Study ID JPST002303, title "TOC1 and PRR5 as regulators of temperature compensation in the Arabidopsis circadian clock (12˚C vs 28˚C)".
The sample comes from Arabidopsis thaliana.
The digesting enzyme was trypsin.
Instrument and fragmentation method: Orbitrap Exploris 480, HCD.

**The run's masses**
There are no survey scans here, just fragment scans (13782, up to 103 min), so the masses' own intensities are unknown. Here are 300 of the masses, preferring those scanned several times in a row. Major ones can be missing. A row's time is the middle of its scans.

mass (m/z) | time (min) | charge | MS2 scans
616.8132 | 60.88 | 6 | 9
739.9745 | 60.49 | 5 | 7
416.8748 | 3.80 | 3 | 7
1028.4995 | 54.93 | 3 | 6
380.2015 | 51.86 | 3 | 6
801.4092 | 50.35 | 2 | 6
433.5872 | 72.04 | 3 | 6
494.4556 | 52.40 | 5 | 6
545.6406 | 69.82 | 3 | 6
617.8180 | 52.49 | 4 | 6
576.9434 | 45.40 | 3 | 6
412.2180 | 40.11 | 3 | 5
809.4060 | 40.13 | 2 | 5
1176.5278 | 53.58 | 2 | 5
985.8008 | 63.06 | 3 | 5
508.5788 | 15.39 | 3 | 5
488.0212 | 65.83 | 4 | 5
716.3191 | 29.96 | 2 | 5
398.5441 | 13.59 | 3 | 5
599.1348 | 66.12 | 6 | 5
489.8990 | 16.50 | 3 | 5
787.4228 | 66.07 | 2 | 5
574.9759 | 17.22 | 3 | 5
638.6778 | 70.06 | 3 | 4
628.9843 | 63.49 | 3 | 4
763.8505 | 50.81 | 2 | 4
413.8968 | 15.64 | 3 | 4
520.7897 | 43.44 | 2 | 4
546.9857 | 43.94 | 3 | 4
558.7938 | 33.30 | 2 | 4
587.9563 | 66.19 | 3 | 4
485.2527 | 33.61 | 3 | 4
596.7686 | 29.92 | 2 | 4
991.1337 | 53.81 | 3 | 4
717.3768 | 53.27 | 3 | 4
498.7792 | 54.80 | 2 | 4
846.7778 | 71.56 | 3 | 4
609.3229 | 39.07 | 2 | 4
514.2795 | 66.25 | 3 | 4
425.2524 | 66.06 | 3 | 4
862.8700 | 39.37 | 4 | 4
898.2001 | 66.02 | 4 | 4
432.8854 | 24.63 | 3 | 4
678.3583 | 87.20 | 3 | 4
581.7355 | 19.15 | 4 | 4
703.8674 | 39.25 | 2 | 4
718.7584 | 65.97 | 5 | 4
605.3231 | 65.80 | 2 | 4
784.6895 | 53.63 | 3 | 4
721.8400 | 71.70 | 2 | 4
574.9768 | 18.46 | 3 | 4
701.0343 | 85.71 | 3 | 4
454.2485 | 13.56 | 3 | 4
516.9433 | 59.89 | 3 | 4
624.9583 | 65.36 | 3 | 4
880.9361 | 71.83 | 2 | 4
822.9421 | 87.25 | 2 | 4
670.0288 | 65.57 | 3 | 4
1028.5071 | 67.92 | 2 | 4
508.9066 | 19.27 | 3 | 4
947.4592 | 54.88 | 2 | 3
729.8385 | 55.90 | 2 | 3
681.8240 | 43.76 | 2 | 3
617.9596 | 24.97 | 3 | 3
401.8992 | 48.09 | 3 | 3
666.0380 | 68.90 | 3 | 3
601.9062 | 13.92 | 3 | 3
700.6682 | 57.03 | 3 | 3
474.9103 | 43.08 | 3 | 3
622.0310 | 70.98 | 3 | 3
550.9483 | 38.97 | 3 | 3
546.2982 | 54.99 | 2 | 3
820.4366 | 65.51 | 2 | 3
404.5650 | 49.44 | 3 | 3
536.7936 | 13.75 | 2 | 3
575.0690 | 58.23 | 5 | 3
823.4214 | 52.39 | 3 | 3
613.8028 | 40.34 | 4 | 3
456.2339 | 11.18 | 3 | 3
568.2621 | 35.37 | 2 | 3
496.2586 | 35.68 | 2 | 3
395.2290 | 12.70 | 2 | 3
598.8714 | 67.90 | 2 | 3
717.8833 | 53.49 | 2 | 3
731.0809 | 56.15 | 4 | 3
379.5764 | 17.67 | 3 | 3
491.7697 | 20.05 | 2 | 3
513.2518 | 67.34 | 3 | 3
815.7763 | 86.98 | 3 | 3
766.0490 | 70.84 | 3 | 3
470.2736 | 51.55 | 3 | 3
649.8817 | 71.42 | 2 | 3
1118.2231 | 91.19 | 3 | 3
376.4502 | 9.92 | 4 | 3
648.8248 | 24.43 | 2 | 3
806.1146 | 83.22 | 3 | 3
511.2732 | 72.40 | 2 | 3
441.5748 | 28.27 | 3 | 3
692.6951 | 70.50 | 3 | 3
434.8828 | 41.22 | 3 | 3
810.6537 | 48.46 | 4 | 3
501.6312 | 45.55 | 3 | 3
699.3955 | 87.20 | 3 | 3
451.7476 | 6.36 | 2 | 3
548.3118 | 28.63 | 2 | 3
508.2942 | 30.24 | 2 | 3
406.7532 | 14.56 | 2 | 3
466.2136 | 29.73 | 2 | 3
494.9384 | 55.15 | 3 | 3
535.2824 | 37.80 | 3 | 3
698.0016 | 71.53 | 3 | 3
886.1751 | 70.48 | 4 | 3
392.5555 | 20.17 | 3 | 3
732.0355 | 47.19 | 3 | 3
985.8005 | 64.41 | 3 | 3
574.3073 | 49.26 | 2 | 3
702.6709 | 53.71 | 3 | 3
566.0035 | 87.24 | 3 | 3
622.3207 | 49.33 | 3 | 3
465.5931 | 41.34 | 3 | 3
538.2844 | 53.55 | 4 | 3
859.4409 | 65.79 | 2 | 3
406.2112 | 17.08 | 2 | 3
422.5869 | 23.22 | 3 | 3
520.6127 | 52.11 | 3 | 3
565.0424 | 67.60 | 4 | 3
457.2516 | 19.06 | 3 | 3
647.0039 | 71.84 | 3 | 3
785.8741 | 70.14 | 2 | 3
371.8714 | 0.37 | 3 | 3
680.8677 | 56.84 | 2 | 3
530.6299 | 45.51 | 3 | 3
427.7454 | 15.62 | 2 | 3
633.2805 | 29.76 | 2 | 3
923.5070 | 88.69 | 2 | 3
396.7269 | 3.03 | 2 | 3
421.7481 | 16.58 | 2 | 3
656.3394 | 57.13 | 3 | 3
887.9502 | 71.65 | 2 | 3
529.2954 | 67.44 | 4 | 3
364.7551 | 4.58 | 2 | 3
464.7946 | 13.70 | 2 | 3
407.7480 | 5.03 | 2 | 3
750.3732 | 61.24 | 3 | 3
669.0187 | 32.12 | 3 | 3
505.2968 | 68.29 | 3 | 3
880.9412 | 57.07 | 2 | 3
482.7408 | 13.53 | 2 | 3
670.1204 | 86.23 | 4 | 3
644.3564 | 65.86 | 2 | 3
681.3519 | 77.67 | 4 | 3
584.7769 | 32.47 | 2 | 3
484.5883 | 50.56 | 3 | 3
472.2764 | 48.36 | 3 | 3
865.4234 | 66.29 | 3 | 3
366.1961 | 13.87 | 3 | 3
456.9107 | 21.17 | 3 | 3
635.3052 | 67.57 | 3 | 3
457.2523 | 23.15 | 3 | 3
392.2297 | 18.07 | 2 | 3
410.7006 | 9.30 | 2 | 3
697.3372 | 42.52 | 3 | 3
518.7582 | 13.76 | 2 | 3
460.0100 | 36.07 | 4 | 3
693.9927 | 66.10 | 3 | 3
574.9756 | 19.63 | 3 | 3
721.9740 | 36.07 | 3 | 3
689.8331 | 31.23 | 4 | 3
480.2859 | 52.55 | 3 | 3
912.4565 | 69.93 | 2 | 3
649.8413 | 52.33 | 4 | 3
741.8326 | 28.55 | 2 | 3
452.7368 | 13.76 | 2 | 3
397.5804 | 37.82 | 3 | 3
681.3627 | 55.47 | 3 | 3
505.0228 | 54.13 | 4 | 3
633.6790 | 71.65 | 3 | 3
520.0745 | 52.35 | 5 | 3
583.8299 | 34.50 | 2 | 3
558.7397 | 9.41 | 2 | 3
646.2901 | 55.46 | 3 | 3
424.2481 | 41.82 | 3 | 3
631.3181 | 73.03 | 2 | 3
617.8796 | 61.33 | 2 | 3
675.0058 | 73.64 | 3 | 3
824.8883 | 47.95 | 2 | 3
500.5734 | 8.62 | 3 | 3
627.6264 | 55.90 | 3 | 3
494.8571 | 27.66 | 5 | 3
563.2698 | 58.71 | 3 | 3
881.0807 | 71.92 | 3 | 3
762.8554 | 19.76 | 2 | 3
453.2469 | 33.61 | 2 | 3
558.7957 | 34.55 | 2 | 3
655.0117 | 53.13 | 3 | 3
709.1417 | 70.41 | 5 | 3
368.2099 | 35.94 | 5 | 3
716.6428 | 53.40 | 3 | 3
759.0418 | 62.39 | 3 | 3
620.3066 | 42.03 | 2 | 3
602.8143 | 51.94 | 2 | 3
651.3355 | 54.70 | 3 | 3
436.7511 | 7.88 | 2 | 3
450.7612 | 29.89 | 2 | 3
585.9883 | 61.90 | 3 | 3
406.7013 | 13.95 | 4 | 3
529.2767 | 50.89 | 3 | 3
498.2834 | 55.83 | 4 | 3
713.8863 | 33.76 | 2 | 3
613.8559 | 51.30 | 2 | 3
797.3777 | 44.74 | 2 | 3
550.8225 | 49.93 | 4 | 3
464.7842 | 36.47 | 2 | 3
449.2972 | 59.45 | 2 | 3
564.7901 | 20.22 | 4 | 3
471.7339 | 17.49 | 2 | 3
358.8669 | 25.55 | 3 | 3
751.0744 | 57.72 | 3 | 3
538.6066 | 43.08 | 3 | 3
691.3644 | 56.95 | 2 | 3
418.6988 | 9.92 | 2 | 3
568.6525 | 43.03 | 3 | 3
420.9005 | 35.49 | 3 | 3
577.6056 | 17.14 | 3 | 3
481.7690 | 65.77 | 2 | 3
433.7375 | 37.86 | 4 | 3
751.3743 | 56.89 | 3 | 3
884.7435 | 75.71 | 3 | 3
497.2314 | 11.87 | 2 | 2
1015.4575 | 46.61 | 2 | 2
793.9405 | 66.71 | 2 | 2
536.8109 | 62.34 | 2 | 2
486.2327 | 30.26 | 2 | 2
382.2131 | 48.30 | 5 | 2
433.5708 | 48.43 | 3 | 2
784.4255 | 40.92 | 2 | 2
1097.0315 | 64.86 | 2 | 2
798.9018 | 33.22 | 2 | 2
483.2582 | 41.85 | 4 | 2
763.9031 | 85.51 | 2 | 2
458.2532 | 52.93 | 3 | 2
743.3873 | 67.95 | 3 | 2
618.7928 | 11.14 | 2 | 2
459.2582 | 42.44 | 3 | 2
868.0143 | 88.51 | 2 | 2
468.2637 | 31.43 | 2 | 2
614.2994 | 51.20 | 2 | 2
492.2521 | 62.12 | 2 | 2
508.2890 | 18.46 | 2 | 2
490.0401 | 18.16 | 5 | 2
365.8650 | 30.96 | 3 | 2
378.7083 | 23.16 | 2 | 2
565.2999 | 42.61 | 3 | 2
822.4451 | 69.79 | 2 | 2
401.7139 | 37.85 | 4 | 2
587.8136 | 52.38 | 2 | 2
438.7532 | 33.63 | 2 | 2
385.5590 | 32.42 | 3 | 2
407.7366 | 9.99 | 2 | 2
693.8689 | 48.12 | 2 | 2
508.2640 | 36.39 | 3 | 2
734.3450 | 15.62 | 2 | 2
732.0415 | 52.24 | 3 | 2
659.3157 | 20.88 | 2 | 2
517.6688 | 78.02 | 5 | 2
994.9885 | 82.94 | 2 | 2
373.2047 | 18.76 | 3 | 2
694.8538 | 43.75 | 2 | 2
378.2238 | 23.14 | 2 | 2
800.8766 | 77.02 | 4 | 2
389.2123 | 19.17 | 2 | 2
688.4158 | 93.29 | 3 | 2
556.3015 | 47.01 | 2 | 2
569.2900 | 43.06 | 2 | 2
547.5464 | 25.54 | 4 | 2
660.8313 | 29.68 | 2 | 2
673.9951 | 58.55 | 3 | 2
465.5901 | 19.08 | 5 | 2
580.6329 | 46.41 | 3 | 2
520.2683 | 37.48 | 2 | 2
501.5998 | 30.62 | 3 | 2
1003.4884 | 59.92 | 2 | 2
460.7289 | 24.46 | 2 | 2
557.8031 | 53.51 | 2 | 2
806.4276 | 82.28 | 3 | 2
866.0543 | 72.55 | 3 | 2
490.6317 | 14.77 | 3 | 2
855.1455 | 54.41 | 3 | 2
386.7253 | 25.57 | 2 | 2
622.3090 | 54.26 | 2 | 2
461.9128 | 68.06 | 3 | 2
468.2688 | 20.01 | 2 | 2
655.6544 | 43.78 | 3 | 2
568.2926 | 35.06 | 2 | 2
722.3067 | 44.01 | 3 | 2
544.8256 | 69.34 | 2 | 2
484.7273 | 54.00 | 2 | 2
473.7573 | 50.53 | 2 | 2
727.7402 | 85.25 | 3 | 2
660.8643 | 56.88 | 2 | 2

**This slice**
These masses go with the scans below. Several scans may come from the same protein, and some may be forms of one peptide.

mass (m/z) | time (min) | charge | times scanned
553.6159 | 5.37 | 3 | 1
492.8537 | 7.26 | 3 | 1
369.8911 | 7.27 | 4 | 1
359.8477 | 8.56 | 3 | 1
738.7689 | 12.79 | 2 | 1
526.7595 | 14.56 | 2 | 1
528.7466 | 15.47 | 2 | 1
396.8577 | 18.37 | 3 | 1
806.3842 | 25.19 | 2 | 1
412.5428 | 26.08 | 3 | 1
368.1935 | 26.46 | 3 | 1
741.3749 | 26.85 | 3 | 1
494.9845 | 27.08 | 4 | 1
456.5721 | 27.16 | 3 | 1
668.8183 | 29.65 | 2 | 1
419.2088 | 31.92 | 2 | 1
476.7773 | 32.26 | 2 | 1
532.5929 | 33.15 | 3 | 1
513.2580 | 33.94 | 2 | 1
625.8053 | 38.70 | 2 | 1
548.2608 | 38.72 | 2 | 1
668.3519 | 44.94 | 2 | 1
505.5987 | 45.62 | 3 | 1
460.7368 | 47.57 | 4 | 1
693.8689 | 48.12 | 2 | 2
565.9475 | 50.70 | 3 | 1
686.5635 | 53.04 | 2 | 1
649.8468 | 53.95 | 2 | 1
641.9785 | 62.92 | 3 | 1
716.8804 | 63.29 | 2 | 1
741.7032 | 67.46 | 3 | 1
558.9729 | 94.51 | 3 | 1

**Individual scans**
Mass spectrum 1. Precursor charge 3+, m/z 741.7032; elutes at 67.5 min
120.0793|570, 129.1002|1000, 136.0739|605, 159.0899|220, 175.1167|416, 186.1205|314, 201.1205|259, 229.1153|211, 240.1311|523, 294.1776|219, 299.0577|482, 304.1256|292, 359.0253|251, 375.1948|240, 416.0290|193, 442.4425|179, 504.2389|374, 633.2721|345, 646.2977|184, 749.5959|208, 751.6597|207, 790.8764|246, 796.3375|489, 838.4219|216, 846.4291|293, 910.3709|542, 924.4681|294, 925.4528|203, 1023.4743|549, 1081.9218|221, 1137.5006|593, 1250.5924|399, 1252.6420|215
Fragment ions: y1 at 175.12 | y3 at 375.19 | y4 at 504.24 | y5 at 633.27 | y6 at 796.34 | y7 at 910.37 | y8 at 1023.47 | y9 at 1137.50 | y10 at 1250.59 | y14^2 at 846.43 | y16^2 at 924.47 | b2 at 229.12 | a2 at 201.12 | imm. Y at 136.07
Possible peptides:
  IDM(ox)GVLAEKLNLNYEEAER: 0.99
Source protein: Eukaryotic translation initiation factor 3 subunit E (TIF3E1, Q9C5Z3)

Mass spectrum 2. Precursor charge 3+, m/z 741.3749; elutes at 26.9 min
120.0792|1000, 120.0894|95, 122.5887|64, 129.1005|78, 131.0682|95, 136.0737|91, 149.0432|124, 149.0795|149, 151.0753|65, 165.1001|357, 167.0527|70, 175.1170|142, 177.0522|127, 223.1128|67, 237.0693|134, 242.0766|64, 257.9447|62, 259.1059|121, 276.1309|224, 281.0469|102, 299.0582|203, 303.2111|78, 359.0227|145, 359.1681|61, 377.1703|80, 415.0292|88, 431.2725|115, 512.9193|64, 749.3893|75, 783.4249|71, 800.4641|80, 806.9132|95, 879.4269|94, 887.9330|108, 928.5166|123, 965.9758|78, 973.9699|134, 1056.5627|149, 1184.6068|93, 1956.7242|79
Fragment ions: y1 at 175.12 | y2 at 303.21 | y3 at 431.27 | y6 at 800.46 | y7 at 928.52 | y12^2 at 749.39 | y14^2 at 887.93 | b2 at 276.13 | y14-17^2 at 879.43 | b2-17 at 259.11 | b3-18 at 359.17 | imm. F at 120.08 | imm. Y at 136.07
Possible peptides:
  FQTAYNANQQQQQQLQKR: 0.90
Source protein: hypothetical protein (AT9943_LOCUS5587, A0A7G2E669)

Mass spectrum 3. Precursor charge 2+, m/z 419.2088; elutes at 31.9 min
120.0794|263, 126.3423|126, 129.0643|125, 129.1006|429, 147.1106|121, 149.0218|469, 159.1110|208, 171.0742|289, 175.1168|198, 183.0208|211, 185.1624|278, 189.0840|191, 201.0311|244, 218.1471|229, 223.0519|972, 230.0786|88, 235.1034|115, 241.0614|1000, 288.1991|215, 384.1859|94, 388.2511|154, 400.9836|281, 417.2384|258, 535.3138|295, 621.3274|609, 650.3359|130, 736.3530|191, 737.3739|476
Fragment ions: y1 at 175.12 | y2 at 288.20 | y3 at 417.24 | y5 at 621.33 | y6 at 736.35 | a2 at 189.08 | imm. F at 120.08
Possible peptides:
  TDGFELR: 0.90
Source protein: Root phototropism protein 3 (RPT3, Q9FMF5)

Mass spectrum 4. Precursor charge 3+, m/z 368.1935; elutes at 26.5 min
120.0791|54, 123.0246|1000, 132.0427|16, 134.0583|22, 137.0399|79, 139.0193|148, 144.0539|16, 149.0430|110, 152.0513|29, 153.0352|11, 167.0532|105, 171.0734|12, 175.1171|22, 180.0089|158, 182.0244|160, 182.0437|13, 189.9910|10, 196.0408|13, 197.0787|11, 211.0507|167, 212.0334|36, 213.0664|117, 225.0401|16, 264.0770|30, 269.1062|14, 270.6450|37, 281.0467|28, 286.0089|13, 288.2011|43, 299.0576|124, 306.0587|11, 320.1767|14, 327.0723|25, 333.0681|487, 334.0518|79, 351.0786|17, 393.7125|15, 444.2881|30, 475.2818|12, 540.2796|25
Fragment ions: y1 at 175.12 | y2 at 288.20 | y4 at 540.28 | y4^2 at 270.65 | y5^2 at 320.18 | y6^2 at 393.71 | imm. F at 120.08
Possible peptides:
  QSTFVHDLR: 0.90
Source protein: WD40 repeat-containing protein HOS15 (HOS15, Q9FN19)

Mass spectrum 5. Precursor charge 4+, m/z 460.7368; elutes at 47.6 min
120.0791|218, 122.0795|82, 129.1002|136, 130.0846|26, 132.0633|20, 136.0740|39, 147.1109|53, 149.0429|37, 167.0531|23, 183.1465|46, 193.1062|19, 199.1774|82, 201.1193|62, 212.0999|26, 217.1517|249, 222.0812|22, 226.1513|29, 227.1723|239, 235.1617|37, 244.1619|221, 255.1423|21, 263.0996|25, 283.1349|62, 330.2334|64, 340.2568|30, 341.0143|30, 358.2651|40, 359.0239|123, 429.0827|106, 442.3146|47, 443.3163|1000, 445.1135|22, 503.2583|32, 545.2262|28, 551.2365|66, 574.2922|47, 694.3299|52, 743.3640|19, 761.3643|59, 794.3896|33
Fragment ions: y1 at 147.11 | y2 at 244.16 | y7 at 794.39 | b5 at 503.26 | b6 at 574.29 | y1-18 at 129.10 | y1-17 at 130.08 | y2-18 at 226.15 | imm. F at 120.08 | imm. Y at 136.07
Possible peptides:
  KYPGGAFDPLGYSKDPK: 0.90
Source protein: Chlorophyll a-b binding protein 6, chloroplastic (LHCA1, Q01667)

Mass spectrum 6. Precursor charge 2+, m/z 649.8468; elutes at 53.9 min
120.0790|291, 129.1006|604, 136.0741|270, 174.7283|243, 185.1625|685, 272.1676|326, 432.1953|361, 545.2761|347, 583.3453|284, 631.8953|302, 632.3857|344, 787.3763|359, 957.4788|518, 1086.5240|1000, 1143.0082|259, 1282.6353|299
Fragment ions: y2 at 272.17 | y3 at 432.20 | y4 at 545.28 | y6 at 787.38 | y8 at 957.48 | y9 at 1086.52 | a2 at 185.16
Possible peptides:
  VLEGLNQLC(cam)PR: 0.99
Source protein: E3 ubiquitin-protein ligase UPL3 (UPL3, Q6WWW4)

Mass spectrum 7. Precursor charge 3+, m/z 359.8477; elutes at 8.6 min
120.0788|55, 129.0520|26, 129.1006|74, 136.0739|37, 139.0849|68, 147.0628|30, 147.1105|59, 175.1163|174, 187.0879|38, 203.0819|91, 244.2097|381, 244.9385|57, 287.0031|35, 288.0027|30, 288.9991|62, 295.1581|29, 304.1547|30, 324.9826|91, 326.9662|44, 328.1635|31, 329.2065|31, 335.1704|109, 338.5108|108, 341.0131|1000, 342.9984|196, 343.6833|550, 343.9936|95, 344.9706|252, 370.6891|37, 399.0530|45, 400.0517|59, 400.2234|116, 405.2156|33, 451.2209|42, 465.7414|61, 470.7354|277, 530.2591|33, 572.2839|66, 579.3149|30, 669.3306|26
Fragment ions: y1 at 175.12 | y5^2 at 295.16 | y6^2 at 343.68 | y7^2 at 400.22 | y8^2 at 465.74 | y5-17 at 572.28 | y6-17 at 669.33 | y6-17^2 at 335.17 | b3-64 at 328.16 | precursor-64^3 at 338.51
Possible peptides:
  M(ox)MLPGSNRR: 0.95
Source protein: Proteasome subunit alpha type-3 (PAG1, O23715)

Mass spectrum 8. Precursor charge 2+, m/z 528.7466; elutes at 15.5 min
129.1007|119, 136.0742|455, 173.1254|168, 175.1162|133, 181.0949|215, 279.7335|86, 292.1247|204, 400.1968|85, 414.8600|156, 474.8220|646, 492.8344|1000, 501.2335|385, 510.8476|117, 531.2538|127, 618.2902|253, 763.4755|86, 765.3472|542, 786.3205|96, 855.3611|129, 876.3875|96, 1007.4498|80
Fragment ions: y1 at 175.12 | y7 at 531.25 | y8 at 618.29 | b2 at 292.12 | y5-17 at 400.20 | y10-17 at 876.39 | imm. Y at 136.07
Possible peptides:
  YQFSGGGGGAR: 0.90
Source protein: Alcohol dehydrogenase transcription factor Myb/SANT-like family protein (At2g44730, O80512)

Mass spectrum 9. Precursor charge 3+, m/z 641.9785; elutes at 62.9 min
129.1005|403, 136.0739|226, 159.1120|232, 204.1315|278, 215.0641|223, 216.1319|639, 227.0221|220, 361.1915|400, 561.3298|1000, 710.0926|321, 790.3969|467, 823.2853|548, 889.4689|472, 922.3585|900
Fragment ions: y2 at 204.13 | y3^2 at 159.11 | y5 at 561.33 | y7 at 790.40 | y8 at 889.47 | b6 at 823.29 | b7 at 922.36 | y1-18 at 129.10
Possible peptides:
  M(ox)KEC(cam)EEVIVNDPFLGK: 0.90
Source protein: Eukaryotic translation initiation factor 3 subunit E (TIF3E1, Q9C5Z3)

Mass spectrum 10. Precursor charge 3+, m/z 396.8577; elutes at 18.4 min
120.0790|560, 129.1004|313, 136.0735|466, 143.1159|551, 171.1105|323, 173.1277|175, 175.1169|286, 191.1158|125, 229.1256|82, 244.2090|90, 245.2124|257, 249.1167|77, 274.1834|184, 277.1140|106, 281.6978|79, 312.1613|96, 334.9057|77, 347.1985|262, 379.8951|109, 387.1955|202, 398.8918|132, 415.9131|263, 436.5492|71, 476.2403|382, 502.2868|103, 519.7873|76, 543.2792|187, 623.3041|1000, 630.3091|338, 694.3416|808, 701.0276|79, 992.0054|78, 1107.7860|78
Fragment ions: no ion series assigned
Possible peptides: none found

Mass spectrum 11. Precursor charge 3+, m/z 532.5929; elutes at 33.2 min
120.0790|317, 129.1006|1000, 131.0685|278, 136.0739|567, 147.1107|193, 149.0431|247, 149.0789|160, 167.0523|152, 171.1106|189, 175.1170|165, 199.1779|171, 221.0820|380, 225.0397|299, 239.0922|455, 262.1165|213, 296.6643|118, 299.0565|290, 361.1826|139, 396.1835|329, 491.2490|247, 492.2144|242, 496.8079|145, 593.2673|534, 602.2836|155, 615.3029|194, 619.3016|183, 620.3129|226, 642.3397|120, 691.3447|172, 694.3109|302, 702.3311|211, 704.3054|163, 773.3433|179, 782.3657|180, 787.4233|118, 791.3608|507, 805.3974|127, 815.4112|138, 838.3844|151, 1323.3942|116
Fragment ions: y1 at 147.11 | y4 at 492.21 | y5 at 593.27 | y6 at 694.31 | y7 at 791.36 | y7^2 at 396.18 | b5 at 620.31 | b6 at 691.34 | b7 at 805.40 | y1-18 at 129.10 | y7-18 at 773.34 | internal FNV at 361.18 | imm. F at 120.08
Possible peptides:
  MKFNVANPTTGC(cam)QK: 0.90
Source protein: Small ribosomal subunit protein eS6y (RPS6B, P51430) (or a close relative)
Probable second peptide in the scan: TRLEDSIYQNTTR, charge 3, m/z 532.94; its peaks: y1 at 175.12 | y4 at 491.25 | b5 at 615.30 | b6 at 702.33 | y6 at 782.37 | b7 at 815.41

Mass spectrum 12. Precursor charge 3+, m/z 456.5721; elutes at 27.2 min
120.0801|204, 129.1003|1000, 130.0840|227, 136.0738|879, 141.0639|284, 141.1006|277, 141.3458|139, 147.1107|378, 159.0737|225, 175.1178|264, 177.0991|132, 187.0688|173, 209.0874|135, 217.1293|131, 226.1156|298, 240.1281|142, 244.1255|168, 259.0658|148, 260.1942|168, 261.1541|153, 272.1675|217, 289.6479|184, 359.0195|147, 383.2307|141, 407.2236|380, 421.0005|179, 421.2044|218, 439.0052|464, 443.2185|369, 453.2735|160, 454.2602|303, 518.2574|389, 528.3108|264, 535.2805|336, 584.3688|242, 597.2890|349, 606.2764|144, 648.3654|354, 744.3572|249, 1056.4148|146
Fragment ions: y1 at 147.11 | y2 at 260.19 | y3 at 407.22 | y4 at 535.28 | y5 at 648.37 | b2 at 187.07 | b4 at 443.22 | b5 at 606.28 | y1-18 at 129.10 | y1-17 at 130.08 | y4-17 at 518.26 | y5-64 at 584.37 | a2 at 159.07 | imm. Y at 136.07
Possible peptides:
  ADKQYNLQM(ox)LK: 0.99
Source protein: Eukaryotic translation initiation factor 3 subunit E (TIF3E1, Q9C5Z3)

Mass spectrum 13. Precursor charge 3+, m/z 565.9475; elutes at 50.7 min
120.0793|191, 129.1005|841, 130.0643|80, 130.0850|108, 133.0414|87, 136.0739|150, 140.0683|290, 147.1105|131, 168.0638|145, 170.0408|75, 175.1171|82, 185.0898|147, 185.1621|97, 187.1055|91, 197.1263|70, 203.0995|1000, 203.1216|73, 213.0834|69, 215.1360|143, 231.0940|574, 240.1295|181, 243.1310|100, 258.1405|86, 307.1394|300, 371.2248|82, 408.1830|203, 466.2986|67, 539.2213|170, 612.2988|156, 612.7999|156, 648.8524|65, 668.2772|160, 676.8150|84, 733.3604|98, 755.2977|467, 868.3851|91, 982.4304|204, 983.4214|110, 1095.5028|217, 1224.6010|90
Fragment ions: y1 at 147.11 | y2 at 307.14 | y3 at 408.18 | y4 at 539.22 | y5 at 668.28 | y6 at 755.30 | y7 at 868.39 | y8 at 982.43 | y9 at 1095.50 | y10^2 at 612.30 | y11^2 at 676.82 | y12^2 at 733.36 | b2 at 231.09 | y1-18 at 129.10 | y1-17 at 130.09 | b2-18 at 213.08 | a2 at 203.10 | internal EI-28 at 215.14 | internal EK-18 at 240.13 | internal EI at 243.13 | internal EK at 258.14 | internal IEK at 371.22 | imm. C(cam) at 133.04 | y10^2 iso1 at 612.80
Possible peptides:
  TEIEKLNLSEMTC(cam)K: 0.99
Source protein: Proteasome subunit alpha type-3 (PAG1, O23715)

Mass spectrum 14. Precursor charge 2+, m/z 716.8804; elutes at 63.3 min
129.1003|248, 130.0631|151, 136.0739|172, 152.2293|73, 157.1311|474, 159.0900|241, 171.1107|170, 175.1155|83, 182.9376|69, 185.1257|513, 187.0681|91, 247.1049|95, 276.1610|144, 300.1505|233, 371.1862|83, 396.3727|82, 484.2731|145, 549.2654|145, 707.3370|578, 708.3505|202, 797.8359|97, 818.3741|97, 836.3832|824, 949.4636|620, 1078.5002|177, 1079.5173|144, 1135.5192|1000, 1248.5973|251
Fragment ions: y1 at 175.12 | y2 at 276.16 | y4 at 549.27 | y6 at 707.34 | y7 at 836.38 | y8 at 949.46 | y9 at 1078.50 | y10 at 1135.52 | y11 at 1248.60 | b2 at 185.13 | b5 at 484.27 | y7-18 at 818.37 | a2 at 157.13 | precursor-17^2 at 708.35 | internal LG at 171.11 | internal GE at 187.07 | internal LGE at 300.15
Possible peptides:
  ALLGEIEGTC(cam)ITR: 0.99
Source protein: DNA-directed RNA polymerase subunit alpha (rpoA, P56762)

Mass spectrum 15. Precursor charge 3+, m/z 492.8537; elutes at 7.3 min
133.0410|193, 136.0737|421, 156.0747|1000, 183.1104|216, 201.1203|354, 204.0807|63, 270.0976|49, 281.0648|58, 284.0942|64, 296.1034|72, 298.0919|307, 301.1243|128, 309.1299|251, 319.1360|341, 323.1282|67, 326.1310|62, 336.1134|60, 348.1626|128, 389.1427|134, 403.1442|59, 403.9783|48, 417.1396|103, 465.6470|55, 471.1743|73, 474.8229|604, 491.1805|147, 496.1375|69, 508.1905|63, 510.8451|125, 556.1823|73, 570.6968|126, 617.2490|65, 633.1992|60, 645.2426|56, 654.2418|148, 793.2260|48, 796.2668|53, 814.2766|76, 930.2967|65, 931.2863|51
Fragment ions: y1 at 156.07 | y2 at 319.14 | y4 at 491.18 | y5 at 654.24 | y6 at 814.28 | y8^2 at 556.18 | y2-18 at 301.12 | y6-18 at 796.27 | b3-18 at 348.16 | b4-18 at 508.19 | b5-18 at 645.24 | b5-18^2 at 323.13 | b6-18^2 at 403.14 | b9-18^2 at 570.70 | a2 at 201.12 | internal HC(cam)-28 at 270.10 | internal HC(cam) at 298.09 | internal YGD at 336.11 | imm. C(cam) at 133.04 | imm. Y at 136.07
Possible peptides:
  EVHC(cam)HC(cam)YGDYH: 0.99
Source protein: Defensin-like protein 204 (At3g05727, Q56XB0)

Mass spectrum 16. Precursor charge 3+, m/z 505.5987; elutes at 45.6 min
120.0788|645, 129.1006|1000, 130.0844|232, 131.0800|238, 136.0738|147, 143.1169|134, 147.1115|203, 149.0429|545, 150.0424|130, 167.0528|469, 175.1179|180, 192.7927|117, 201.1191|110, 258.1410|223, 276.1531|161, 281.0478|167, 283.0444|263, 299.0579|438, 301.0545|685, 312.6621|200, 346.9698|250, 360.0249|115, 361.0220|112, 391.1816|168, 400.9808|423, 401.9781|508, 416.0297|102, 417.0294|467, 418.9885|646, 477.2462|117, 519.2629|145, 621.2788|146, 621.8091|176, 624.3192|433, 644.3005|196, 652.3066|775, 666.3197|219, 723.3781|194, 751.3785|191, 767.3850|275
Fragment ions: no ion series assigned
Possible peptides: not identified

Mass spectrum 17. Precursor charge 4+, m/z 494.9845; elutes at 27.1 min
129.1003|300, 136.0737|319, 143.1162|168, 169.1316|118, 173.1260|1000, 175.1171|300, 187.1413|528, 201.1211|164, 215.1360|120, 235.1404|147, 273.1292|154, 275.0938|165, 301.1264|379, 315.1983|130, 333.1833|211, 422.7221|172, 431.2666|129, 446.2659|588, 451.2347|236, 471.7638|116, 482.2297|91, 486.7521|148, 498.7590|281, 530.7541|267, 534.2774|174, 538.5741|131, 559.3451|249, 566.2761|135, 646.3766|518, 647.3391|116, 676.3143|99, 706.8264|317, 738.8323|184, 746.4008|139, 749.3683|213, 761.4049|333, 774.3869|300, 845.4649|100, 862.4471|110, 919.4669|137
Fragment ions: y1 at 175.12 | y7^2 at 482.23 | y8^2 at 530.75 | y9^2 at 566.28 | y12^2 at 738.83 | y13^3 at 538.57 | b2 at 201.12 | y8-64^2 at 498.76 | y9-64^2 at 534.28 | a2 at 173.13 | imm. Y at 136.07
Possible peptides:
  SLYHTEDAPQEM(ox)VERR: 0.90
Source protein: Eukaryotic translation initiation factor 3 subunit E (TIF3E1, Q9C5Z3)

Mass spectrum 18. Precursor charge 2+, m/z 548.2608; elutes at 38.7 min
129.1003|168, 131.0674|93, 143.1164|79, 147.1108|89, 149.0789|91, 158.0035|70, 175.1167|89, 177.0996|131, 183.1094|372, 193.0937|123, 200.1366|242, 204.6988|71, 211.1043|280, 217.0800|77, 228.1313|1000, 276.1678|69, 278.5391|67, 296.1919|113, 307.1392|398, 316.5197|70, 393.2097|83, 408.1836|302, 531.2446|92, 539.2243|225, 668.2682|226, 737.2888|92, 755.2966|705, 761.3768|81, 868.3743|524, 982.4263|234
Relative to scan 13, this peptide measures about 600.31 Da lighter. Shared peaks include that scan's y1, y2, y3, y4, y5, y6, y7 and y8.
Fragment ions: y1 at 147.11 | y2 at 307.14 | y3 at 408.18 | y4 at 539.22 | y5 at 668.27 | y6 at 755.30 | y7 at 868.37 | y8 at 982.43 | b2 at 228.13 | y1-18 at 129.10 | y6-18 at 737.29 | b2-17 at 211.10 | a2 at 200.14 | internal SE at 217.08
Possible peptides:
  LNLSEMTC(cam)K: 0.99
Source protein: Proteasome subunit alpha type-3 (PAG1, O23715)

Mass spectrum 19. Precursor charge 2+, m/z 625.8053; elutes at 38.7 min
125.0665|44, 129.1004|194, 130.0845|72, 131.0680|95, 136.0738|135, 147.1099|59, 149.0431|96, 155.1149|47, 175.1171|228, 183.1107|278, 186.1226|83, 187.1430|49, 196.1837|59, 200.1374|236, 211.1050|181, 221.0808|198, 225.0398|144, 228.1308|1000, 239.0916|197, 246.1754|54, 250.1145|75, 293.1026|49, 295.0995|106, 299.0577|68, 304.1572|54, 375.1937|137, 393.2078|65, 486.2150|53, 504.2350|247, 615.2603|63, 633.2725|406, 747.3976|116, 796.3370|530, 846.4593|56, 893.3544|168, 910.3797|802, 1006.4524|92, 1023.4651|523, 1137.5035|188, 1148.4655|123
Relative to scan 1, the neutral mass is about 972.49 Da lighter. Shared peaks include scan 1's y1, y3, y4, y5, y6, y7, y8 and y9.
Fragment ions: y1 at 175.12 | y2 at 304.16 | y3 at 375.19 | y4 at 504.24 | y5 at 633.27 | y6 at 796.34 | y7 at 910.38 | y8 at 1023.47 | y9 at 1137.50 | b2 at 228.13 | y5-18 at 615.26 | y7-17 at 893.35 | b2-17 at 211.11 | a2 at 200.14 | imm. Y at 136.07
Possible peptides:
  LNLNYEEAER: 0.99
Source protein: Eukaryotic translation initiation factor 3 subunit E (TIF3E1, Q9C5Z3)

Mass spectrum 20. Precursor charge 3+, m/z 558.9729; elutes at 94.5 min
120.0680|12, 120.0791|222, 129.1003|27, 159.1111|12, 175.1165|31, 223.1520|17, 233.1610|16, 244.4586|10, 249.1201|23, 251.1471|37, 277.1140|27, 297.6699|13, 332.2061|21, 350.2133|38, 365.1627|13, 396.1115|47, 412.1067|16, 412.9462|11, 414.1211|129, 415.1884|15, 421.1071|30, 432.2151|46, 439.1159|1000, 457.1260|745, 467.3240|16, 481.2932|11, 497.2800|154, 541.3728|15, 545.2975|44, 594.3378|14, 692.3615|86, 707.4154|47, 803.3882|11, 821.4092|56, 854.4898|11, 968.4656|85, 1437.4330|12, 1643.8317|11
Fragment ions: y1 at 175.12 | y3 at 432.22 | y4 at 545.30 | y5 at 692.36 | y6 at 821.41 | y7 at 968.47 | b2 at 251.15 | b3 at 350.21 | b4 at 497.28 | b5 at 594.34 | b5^2 at 297.67 | b6 at 707.42 | b7 at 854.49 | y3-17 at 415.19 | y6-18 at 803.39 | b3-18 at 332.21 | a2 at 223.15 | imm. F at 120.08
Possible peptides:
  HLVFPIFEFLQER: 0.99
Source protein: Eukaryotic translation initiation factor 3 subunit E (TIF3E1, Q9C5Z3)

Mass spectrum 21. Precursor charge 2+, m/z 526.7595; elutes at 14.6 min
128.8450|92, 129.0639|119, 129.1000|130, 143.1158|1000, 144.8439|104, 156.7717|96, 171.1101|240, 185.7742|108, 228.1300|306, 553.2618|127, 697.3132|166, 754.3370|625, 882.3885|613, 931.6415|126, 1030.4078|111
Fragment ions: y7 at 697.31 | y8 at 754.34 | b2 at 171.11 | b3 at 228.13 | a2 at 143.12
Possible peptides:
  GIGAGGSSYGAR: 0.90
Source protein: Alcohol dehydrogenase transcription factor Myb/SANT-like family protein (At2g44730, O80512)

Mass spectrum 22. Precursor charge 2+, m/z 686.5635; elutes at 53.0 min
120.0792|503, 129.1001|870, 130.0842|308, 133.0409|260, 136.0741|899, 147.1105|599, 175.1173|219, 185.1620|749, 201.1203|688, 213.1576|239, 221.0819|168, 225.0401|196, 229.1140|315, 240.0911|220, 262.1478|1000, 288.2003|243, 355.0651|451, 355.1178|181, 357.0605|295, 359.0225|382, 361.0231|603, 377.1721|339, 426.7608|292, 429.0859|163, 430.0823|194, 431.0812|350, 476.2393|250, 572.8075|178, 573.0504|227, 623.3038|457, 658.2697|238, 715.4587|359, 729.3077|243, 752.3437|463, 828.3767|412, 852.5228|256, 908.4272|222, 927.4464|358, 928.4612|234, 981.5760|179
Fragment ions: no ion series assigned
Possible peptides: not identified

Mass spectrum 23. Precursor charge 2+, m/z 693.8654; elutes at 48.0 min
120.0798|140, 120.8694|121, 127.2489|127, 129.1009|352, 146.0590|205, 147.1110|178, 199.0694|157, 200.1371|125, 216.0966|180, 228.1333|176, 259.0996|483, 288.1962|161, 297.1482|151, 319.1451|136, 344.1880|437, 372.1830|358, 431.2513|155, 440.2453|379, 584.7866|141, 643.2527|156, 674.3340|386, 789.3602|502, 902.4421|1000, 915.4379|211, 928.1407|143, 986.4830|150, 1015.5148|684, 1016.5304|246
Fragment ions: y1 at 147.11 | y4 at 431.25 | y6 at 674.33 | y7 at 789.36 | y8 at 902.44 | y9 at 1015.51 | b3 at 259.10 | b4 at 372.18 | y1-18 at 129.10 | a4 at 344.19
Possible peptides:
  GSNLLIDNEGNLK: 0.99
Source protein: Cyclin-dependent kinase C-1 (CDKC-1, Q9LFT8) (or a close relative)

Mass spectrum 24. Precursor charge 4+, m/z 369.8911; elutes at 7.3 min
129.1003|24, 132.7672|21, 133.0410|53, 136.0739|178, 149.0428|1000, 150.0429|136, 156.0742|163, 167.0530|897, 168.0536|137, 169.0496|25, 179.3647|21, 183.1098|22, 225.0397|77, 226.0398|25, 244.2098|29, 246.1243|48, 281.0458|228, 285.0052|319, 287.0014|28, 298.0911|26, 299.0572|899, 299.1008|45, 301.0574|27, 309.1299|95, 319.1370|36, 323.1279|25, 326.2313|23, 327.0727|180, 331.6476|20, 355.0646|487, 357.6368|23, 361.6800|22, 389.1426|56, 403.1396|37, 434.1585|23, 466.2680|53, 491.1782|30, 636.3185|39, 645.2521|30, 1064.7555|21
Fragment ions: y1 at 156.07 | y2 at 319.14 | y3 at 434.16 | b5-18 at 645.25 | b5-18^2 at 323.13 | b6-18^2 at 403.14 | imm. Y at 136.07
Possible peptides:
  EVHC(cam)HC(cam)YGDYH: 0.90
Source protein: Defensin-like protein 204 (At3g05727, Q56XB0)

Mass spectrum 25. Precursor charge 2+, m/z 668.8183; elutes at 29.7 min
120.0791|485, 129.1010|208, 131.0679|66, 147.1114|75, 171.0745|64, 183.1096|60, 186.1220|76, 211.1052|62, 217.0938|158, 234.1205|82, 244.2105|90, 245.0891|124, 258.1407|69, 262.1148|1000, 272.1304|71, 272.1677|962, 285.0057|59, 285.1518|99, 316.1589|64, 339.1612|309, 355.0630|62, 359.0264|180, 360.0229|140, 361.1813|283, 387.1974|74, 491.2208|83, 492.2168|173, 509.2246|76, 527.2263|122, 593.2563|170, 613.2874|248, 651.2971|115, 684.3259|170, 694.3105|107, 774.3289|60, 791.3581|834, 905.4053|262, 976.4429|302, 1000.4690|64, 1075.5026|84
Against scan 11, the neutral mass is about 259.13 Da lighter. Shared peaks include that scan's y1, y4, y5, y6 and y7. Shifted by that mass: scan 11's b5 to 361.18 (b3 here).
Fragment ions: y1 at 147.11 | y4 at 492.22 | y5 at 593.26 | y6 at 694.31 | y7 at 791.36 | y8 at 905.41 | y9 at 976.44 | y10 at 1075.50 | b2 at 262.11 | b3 at 361.18 | y1-18 at 129.10 | y2-17 at 258.14 | y7-17 at 774.33 | b2-17 at 245.09 | a2 at 234.12 | internal NVA at 285.15 | imm. F at 120.08
Possible peptides:
  FNVANPTTGC(cam)QK: 0.99
Source protein: Small ribosomal subunit protein eS6y (RPS6B, P51430) (or a close relative)

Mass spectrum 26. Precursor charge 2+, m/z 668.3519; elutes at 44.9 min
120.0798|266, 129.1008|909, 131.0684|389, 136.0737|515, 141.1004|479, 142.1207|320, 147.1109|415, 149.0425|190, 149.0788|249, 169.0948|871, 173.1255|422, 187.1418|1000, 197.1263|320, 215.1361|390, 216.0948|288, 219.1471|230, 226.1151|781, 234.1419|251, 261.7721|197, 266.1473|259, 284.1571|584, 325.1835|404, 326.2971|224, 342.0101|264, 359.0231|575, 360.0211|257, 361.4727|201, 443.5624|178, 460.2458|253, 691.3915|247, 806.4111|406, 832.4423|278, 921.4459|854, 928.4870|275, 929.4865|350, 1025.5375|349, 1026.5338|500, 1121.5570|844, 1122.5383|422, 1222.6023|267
Fragment ions: y1 at 147.11 | y7 at 691.39 | y8 at 806.41 | y9 at 921.45 | y11 at 1121.56 | y12 at 1222.60 | b2 at 215.14 | y1-18 at 129.10 | b2-18 at 197.13 | b3-18 at 284.16 | a2 at 187.14
Possible peptides:
  ITSLDDLSTTAAK: 0.99
Source protein: E3 ubiquitin-protein ligase UPL3 (UPL3, Q6WWW4)

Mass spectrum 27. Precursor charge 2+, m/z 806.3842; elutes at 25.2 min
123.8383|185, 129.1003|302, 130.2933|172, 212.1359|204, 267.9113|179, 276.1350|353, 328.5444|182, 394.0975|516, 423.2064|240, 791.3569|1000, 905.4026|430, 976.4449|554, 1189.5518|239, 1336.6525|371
Against scan 25, the neutral mass is about 275.13 Da heavier. Recurring here: that scan's y7, y8 and y9.
Fragment ions: y7 at 791.36 | y8 at 905.40 | y9 at 976.44 | y11 at 1189.55 | b2 at 276.14 | b3 at 423.21 | y1-18 at 129.10 | b2-64 at 212.14
Possible peptides:
  M(ox)KFNVANPTTGC(cam)QK: 0.90
Source protein: Small ribosomal subunit protein eS6y (RPS6B, P51430) (or a close relative)

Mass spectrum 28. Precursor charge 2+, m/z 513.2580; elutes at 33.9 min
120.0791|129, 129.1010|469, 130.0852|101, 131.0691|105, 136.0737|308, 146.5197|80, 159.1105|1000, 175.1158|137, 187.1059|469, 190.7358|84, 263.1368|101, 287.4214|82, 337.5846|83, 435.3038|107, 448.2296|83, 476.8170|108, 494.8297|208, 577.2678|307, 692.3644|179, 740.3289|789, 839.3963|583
Fragment ions: y1 at 175.12 | y3 at 448.23 | y4 at 577.27 | y5 at 740.33 | y6 at 839.40 | b2 at 187.11 | a2 at 159.11 | internal VY at 263.14 | imm. Y at 136.07
Possible peptides:
  SVVYEC(cam)LR: 0.99
Source protein: Allene oxide synthase, chloroplastic (CYP74A, Q96242)

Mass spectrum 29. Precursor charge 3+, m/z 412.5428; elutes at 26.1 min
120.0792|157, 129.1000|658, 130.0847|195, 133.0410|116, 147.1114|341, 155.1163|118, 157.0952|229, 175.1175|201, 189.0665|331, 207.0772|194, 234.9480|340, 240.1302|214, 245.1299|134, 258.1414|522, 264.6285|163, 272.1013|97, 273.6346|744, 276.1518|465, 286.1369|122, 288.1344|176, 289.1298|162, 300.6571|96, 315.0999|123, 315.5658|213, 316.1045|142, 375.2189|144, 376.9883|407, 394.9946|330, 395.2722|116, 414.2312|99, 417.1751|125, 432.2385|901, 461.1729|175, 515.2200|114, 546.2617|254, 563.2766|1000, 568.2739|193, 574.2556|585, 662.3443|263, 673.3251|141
Fragment ions: y1 at 147.11 | y2 at 276.15 | y3 at 375.22 | y4 at 432.24 | y5 at 563.28 | y6 at 662.34 | b2 at 289.13 | b4 at 461.17 | b5 at 574.26 | b6 at 673.33 | y1-18 at 129.10 | y1-17 at 130.08 | y2-18 at 258.14 | y4-18 at 414.23 | b2-17 at 272.10 | a1 at 133.04 | a5 at 546.26 | internal GV at 157.10 | internal MG at 189.07 | internal DGI at 286.14 | internal VMG at 288.13 | internal MGVE at 417.18
Possible peptides:
  C(cam)KDGIVMGVEK: 0.99
Source protein: Proteasome subunit alpha type-3 (PAG1, O23715)

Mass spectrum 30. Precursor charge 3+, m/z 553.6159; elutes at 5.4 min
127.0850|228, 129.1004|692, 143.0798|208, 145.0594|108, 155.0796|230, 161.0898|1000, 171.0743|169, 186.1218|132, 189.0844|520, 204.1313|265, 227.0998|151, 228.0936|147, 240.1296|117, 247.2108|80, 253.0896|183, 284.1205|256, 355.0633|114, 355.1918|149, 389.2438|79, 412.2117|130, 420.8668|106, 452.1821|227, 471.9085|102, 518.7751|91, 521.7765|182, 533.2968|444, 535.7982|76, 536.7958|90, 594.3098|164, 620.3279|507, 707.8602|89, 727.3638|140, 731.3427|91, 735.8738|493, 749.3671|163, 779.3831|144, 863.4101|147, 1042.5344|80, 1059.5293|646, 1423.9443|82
Fragment ions: y2 at 204.13 | y4 at 389.24 | y6 at 533.30 | y7 at 620.33 | y8 at 749.37 | y9 at 863.41 | y11 at 1059.53 | y12^2 at 594.31 | y14^3 at 471.91 | y15^2 at 735.87 | y16^2 at 779.38 | b2 at 189.08 | y1-18 at 129.10 | y2-18 at 186.12 | y15-17^2 at 727.36 | b2-18 at 171.07 | b3-18 at 228.09 | a2 at 161.09 | internal GP-28 at 127.09 | internal SG at 145.06 | internal GP at 155.08 | internal PE at 227.10 | internal GPE at 284.12 | internal PEK at 355.19 | internal GPEK at 412.21
Possible peptides:
  TSGPEKPVNESGSGKGK: 0.99
Source protein: 26S proteasome non-ATPase regulatory subunit 1 homolog A (RPN2A, O48844)

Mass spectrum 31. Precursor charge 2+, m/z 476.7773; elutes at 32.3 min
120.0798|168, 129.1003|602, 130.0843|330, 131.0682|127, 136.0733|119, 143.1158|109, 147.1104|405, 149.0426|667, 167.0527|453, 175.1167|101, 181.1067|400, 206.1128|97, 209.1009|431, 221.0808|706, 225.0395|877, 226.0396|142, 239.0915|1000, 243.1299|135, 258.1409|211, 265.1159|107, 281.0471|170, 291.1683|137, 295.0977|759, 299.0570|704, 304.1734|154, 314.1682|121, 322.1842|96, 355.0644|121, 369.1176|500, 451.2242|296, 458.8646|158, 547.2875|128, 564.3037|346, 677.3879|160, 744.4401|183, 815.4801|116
Fragment ions: y1 at 147.11 | y6 at 744.44 | y7 at 815.48 | b2 at 209.10 | b3 at 322.18 | b4 at 451.22 | b5 at 564.30 | b6 at 677.39 | y1-18 at 129.10 | y1-17 at 130.08 | y2-18 at 258.14 | b3-18 at 304.17 | a2 at 181.11 | internal ALE at 314.17
Possible peptides:
  HALELLEK: 0.99
Source protein: Cyclin-dependent kinase C-1 (CDKC-1, Q9LFT8) (or a close relative)

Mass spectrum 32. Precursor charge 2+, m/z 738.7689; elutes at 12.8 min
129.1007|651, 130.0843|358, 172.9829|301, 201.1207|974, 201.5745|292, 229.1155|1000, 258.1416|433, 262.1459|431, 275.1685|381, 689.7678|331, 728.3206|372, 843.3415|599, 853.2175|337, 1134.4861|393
Fragment ions: b2 at 229.12 | a2 at 201.12
Possible peptides:
  EVHC(cam)HC(cam)YGDYH: 0.60
  something unlisted: 0.40
Source protein: Defensin-like protein 204 (At3g05727, Q56XB0), if the peptide is right

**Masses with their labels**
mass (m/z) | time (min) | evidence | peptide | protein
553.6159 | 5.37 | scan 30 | TSGPEKPVNESGSGKGK | RPN2A
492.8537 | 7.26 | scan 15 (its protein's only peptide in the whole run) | EVHC(cam)HC(cam)YGDYH | At3g05727 (rests on one peptide)
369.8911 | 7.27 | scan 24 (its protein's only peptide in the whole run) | EVHC(cam)HC(cam)YGDYH | At3g05727 (rests on one peptide)
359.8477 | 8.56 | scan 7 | M(ox)MLPGSNRR | PAG1
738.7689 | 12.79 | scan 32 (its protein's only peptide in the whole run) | EVHC(cam)HC(cam)YGDYH (uncertain) | At3g05727, if the peptide is right (rests on one peptide)
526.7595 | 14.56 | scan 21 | GIGAGGSSYGAR | Alcohol dehydrogenase transcription factor Myb/SANT-like family protein (O80512)
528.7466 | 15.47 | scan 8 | YQFSGGGGGAR | Alcohol dehydrogenase transcription factor Myb/SANT-like family protein (O80512)
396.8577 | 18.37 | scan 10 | unknown | -
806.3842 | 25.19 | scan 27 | M(ox)KFNVANPTTGC(cam)QK | RPS6B (or a close relative)
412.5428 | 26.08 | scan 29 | C(cam)KDGIVMGVEK | PAG1
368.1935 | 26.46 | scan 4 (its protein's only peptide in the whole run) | QSTFVHDLR | HOS15 (rests on one peptide)
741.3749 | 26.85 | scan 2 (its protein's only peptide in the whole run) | FQTAYNANQQQQQQLQKR | hypothetical protein (A0A7G2E669) (rests on one peptide)
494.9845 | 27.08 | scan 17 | SLYHTEDAPQEM(ox)VERR | TIF3E1
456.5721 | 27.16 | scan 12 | ADKQYNLQM(ox)LK | TIF3E1
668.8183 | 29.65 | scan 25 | FNVANPTTGC(cam)QK | RPS6B (or a close relative)
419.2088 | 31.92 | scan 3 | TDGFELR | RPT3
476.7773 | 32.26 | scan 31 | HALELLEK | CDKC-1 (or a close relative)
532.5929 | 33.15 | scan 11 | MKFNVANPTTGC(cam)QK | RPS6B (or a close relative)
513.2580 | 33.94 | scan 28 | SVVYEC(cam)LR | CYP74A
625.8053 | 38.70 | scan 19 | LNLNYEEAER | TIF3E1
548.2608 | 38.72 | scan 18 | LNLSEMTC(cam)K | PAG1
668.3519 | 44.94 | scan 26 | ITSLDDLSTTAAK | UPL3
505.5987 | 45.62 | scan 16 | unknown | -
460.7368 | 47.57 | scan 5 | KYPGGAFDPLGYSKDPK | LHCA1
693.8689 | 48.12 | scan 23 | GSNLLIDNEGNLK | CDKC-1 (or a close relative)
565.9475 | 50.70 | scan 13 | TEIEKLNLSEMTC(cam)K | PAG1
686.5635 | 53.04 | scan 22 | unknown | -
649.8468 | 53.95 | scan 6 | VLEGLNQLC(cam)PR | UPL3
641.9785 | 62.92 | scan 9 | M(ox)KEC(cam)EEVIVNDPFLGK | TIF3E1
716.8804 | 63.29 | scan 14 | ALLGEIEGTC(cam)ITR | rpoA
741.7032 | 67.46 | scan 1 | IDM(ox)GVLAEKLNLNYEEAER | TIF3E1
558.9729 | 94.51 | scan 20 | HLVFPIFEFLQER | TIF3E1

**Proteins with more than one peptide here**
- Scans 1, 9, 12, 17, 19 and 20: 6 peptides of Eukaryotic translation initiation factor 3 subunit E (TIF3E1, Q9C5Z3). These scans cover residues 21-33, 64-79, 111-121, 310-325 and 360-378 of its 441 residues.
- Scans 6 and 26: 2 peptides of E3 ubiquitin-protein ligase UPL3 (UPL3, Q6WWW4). These scans cover residues 1341-1351 and 1366-1378 of its 1888 residues.
- Scans 7, 13, 18 and 29: 4 peptides of Proteasome subunit alpha type-3 (PAG1, O23715). These scans cover residues 42-52, 58-66 and 174-187 of its 249 residues.
- Scans 8 and 21: 2 peptides of Alcohol dehydrogenase transcription factor Myb/SANT-like family protein (At2g44730, O80512). These scans cover residues 182-192 and 260-271 of its 372 residues.
- Scans 11, 25 and 27: 2 peptides of Small ribosomal subunit protein eS6y (RPS6B, P51430). These scans cover residues 1-14 of its 249 residues. Each could also come from a close relative.
- Scans 23 and 31: 2 peptides of Cyclin-dependent kinase C-1 (CDKC-1, Q9LFT8). These scans cover residues 167-179 and 297-304 of its 505 residues. Each could also come from a close relative.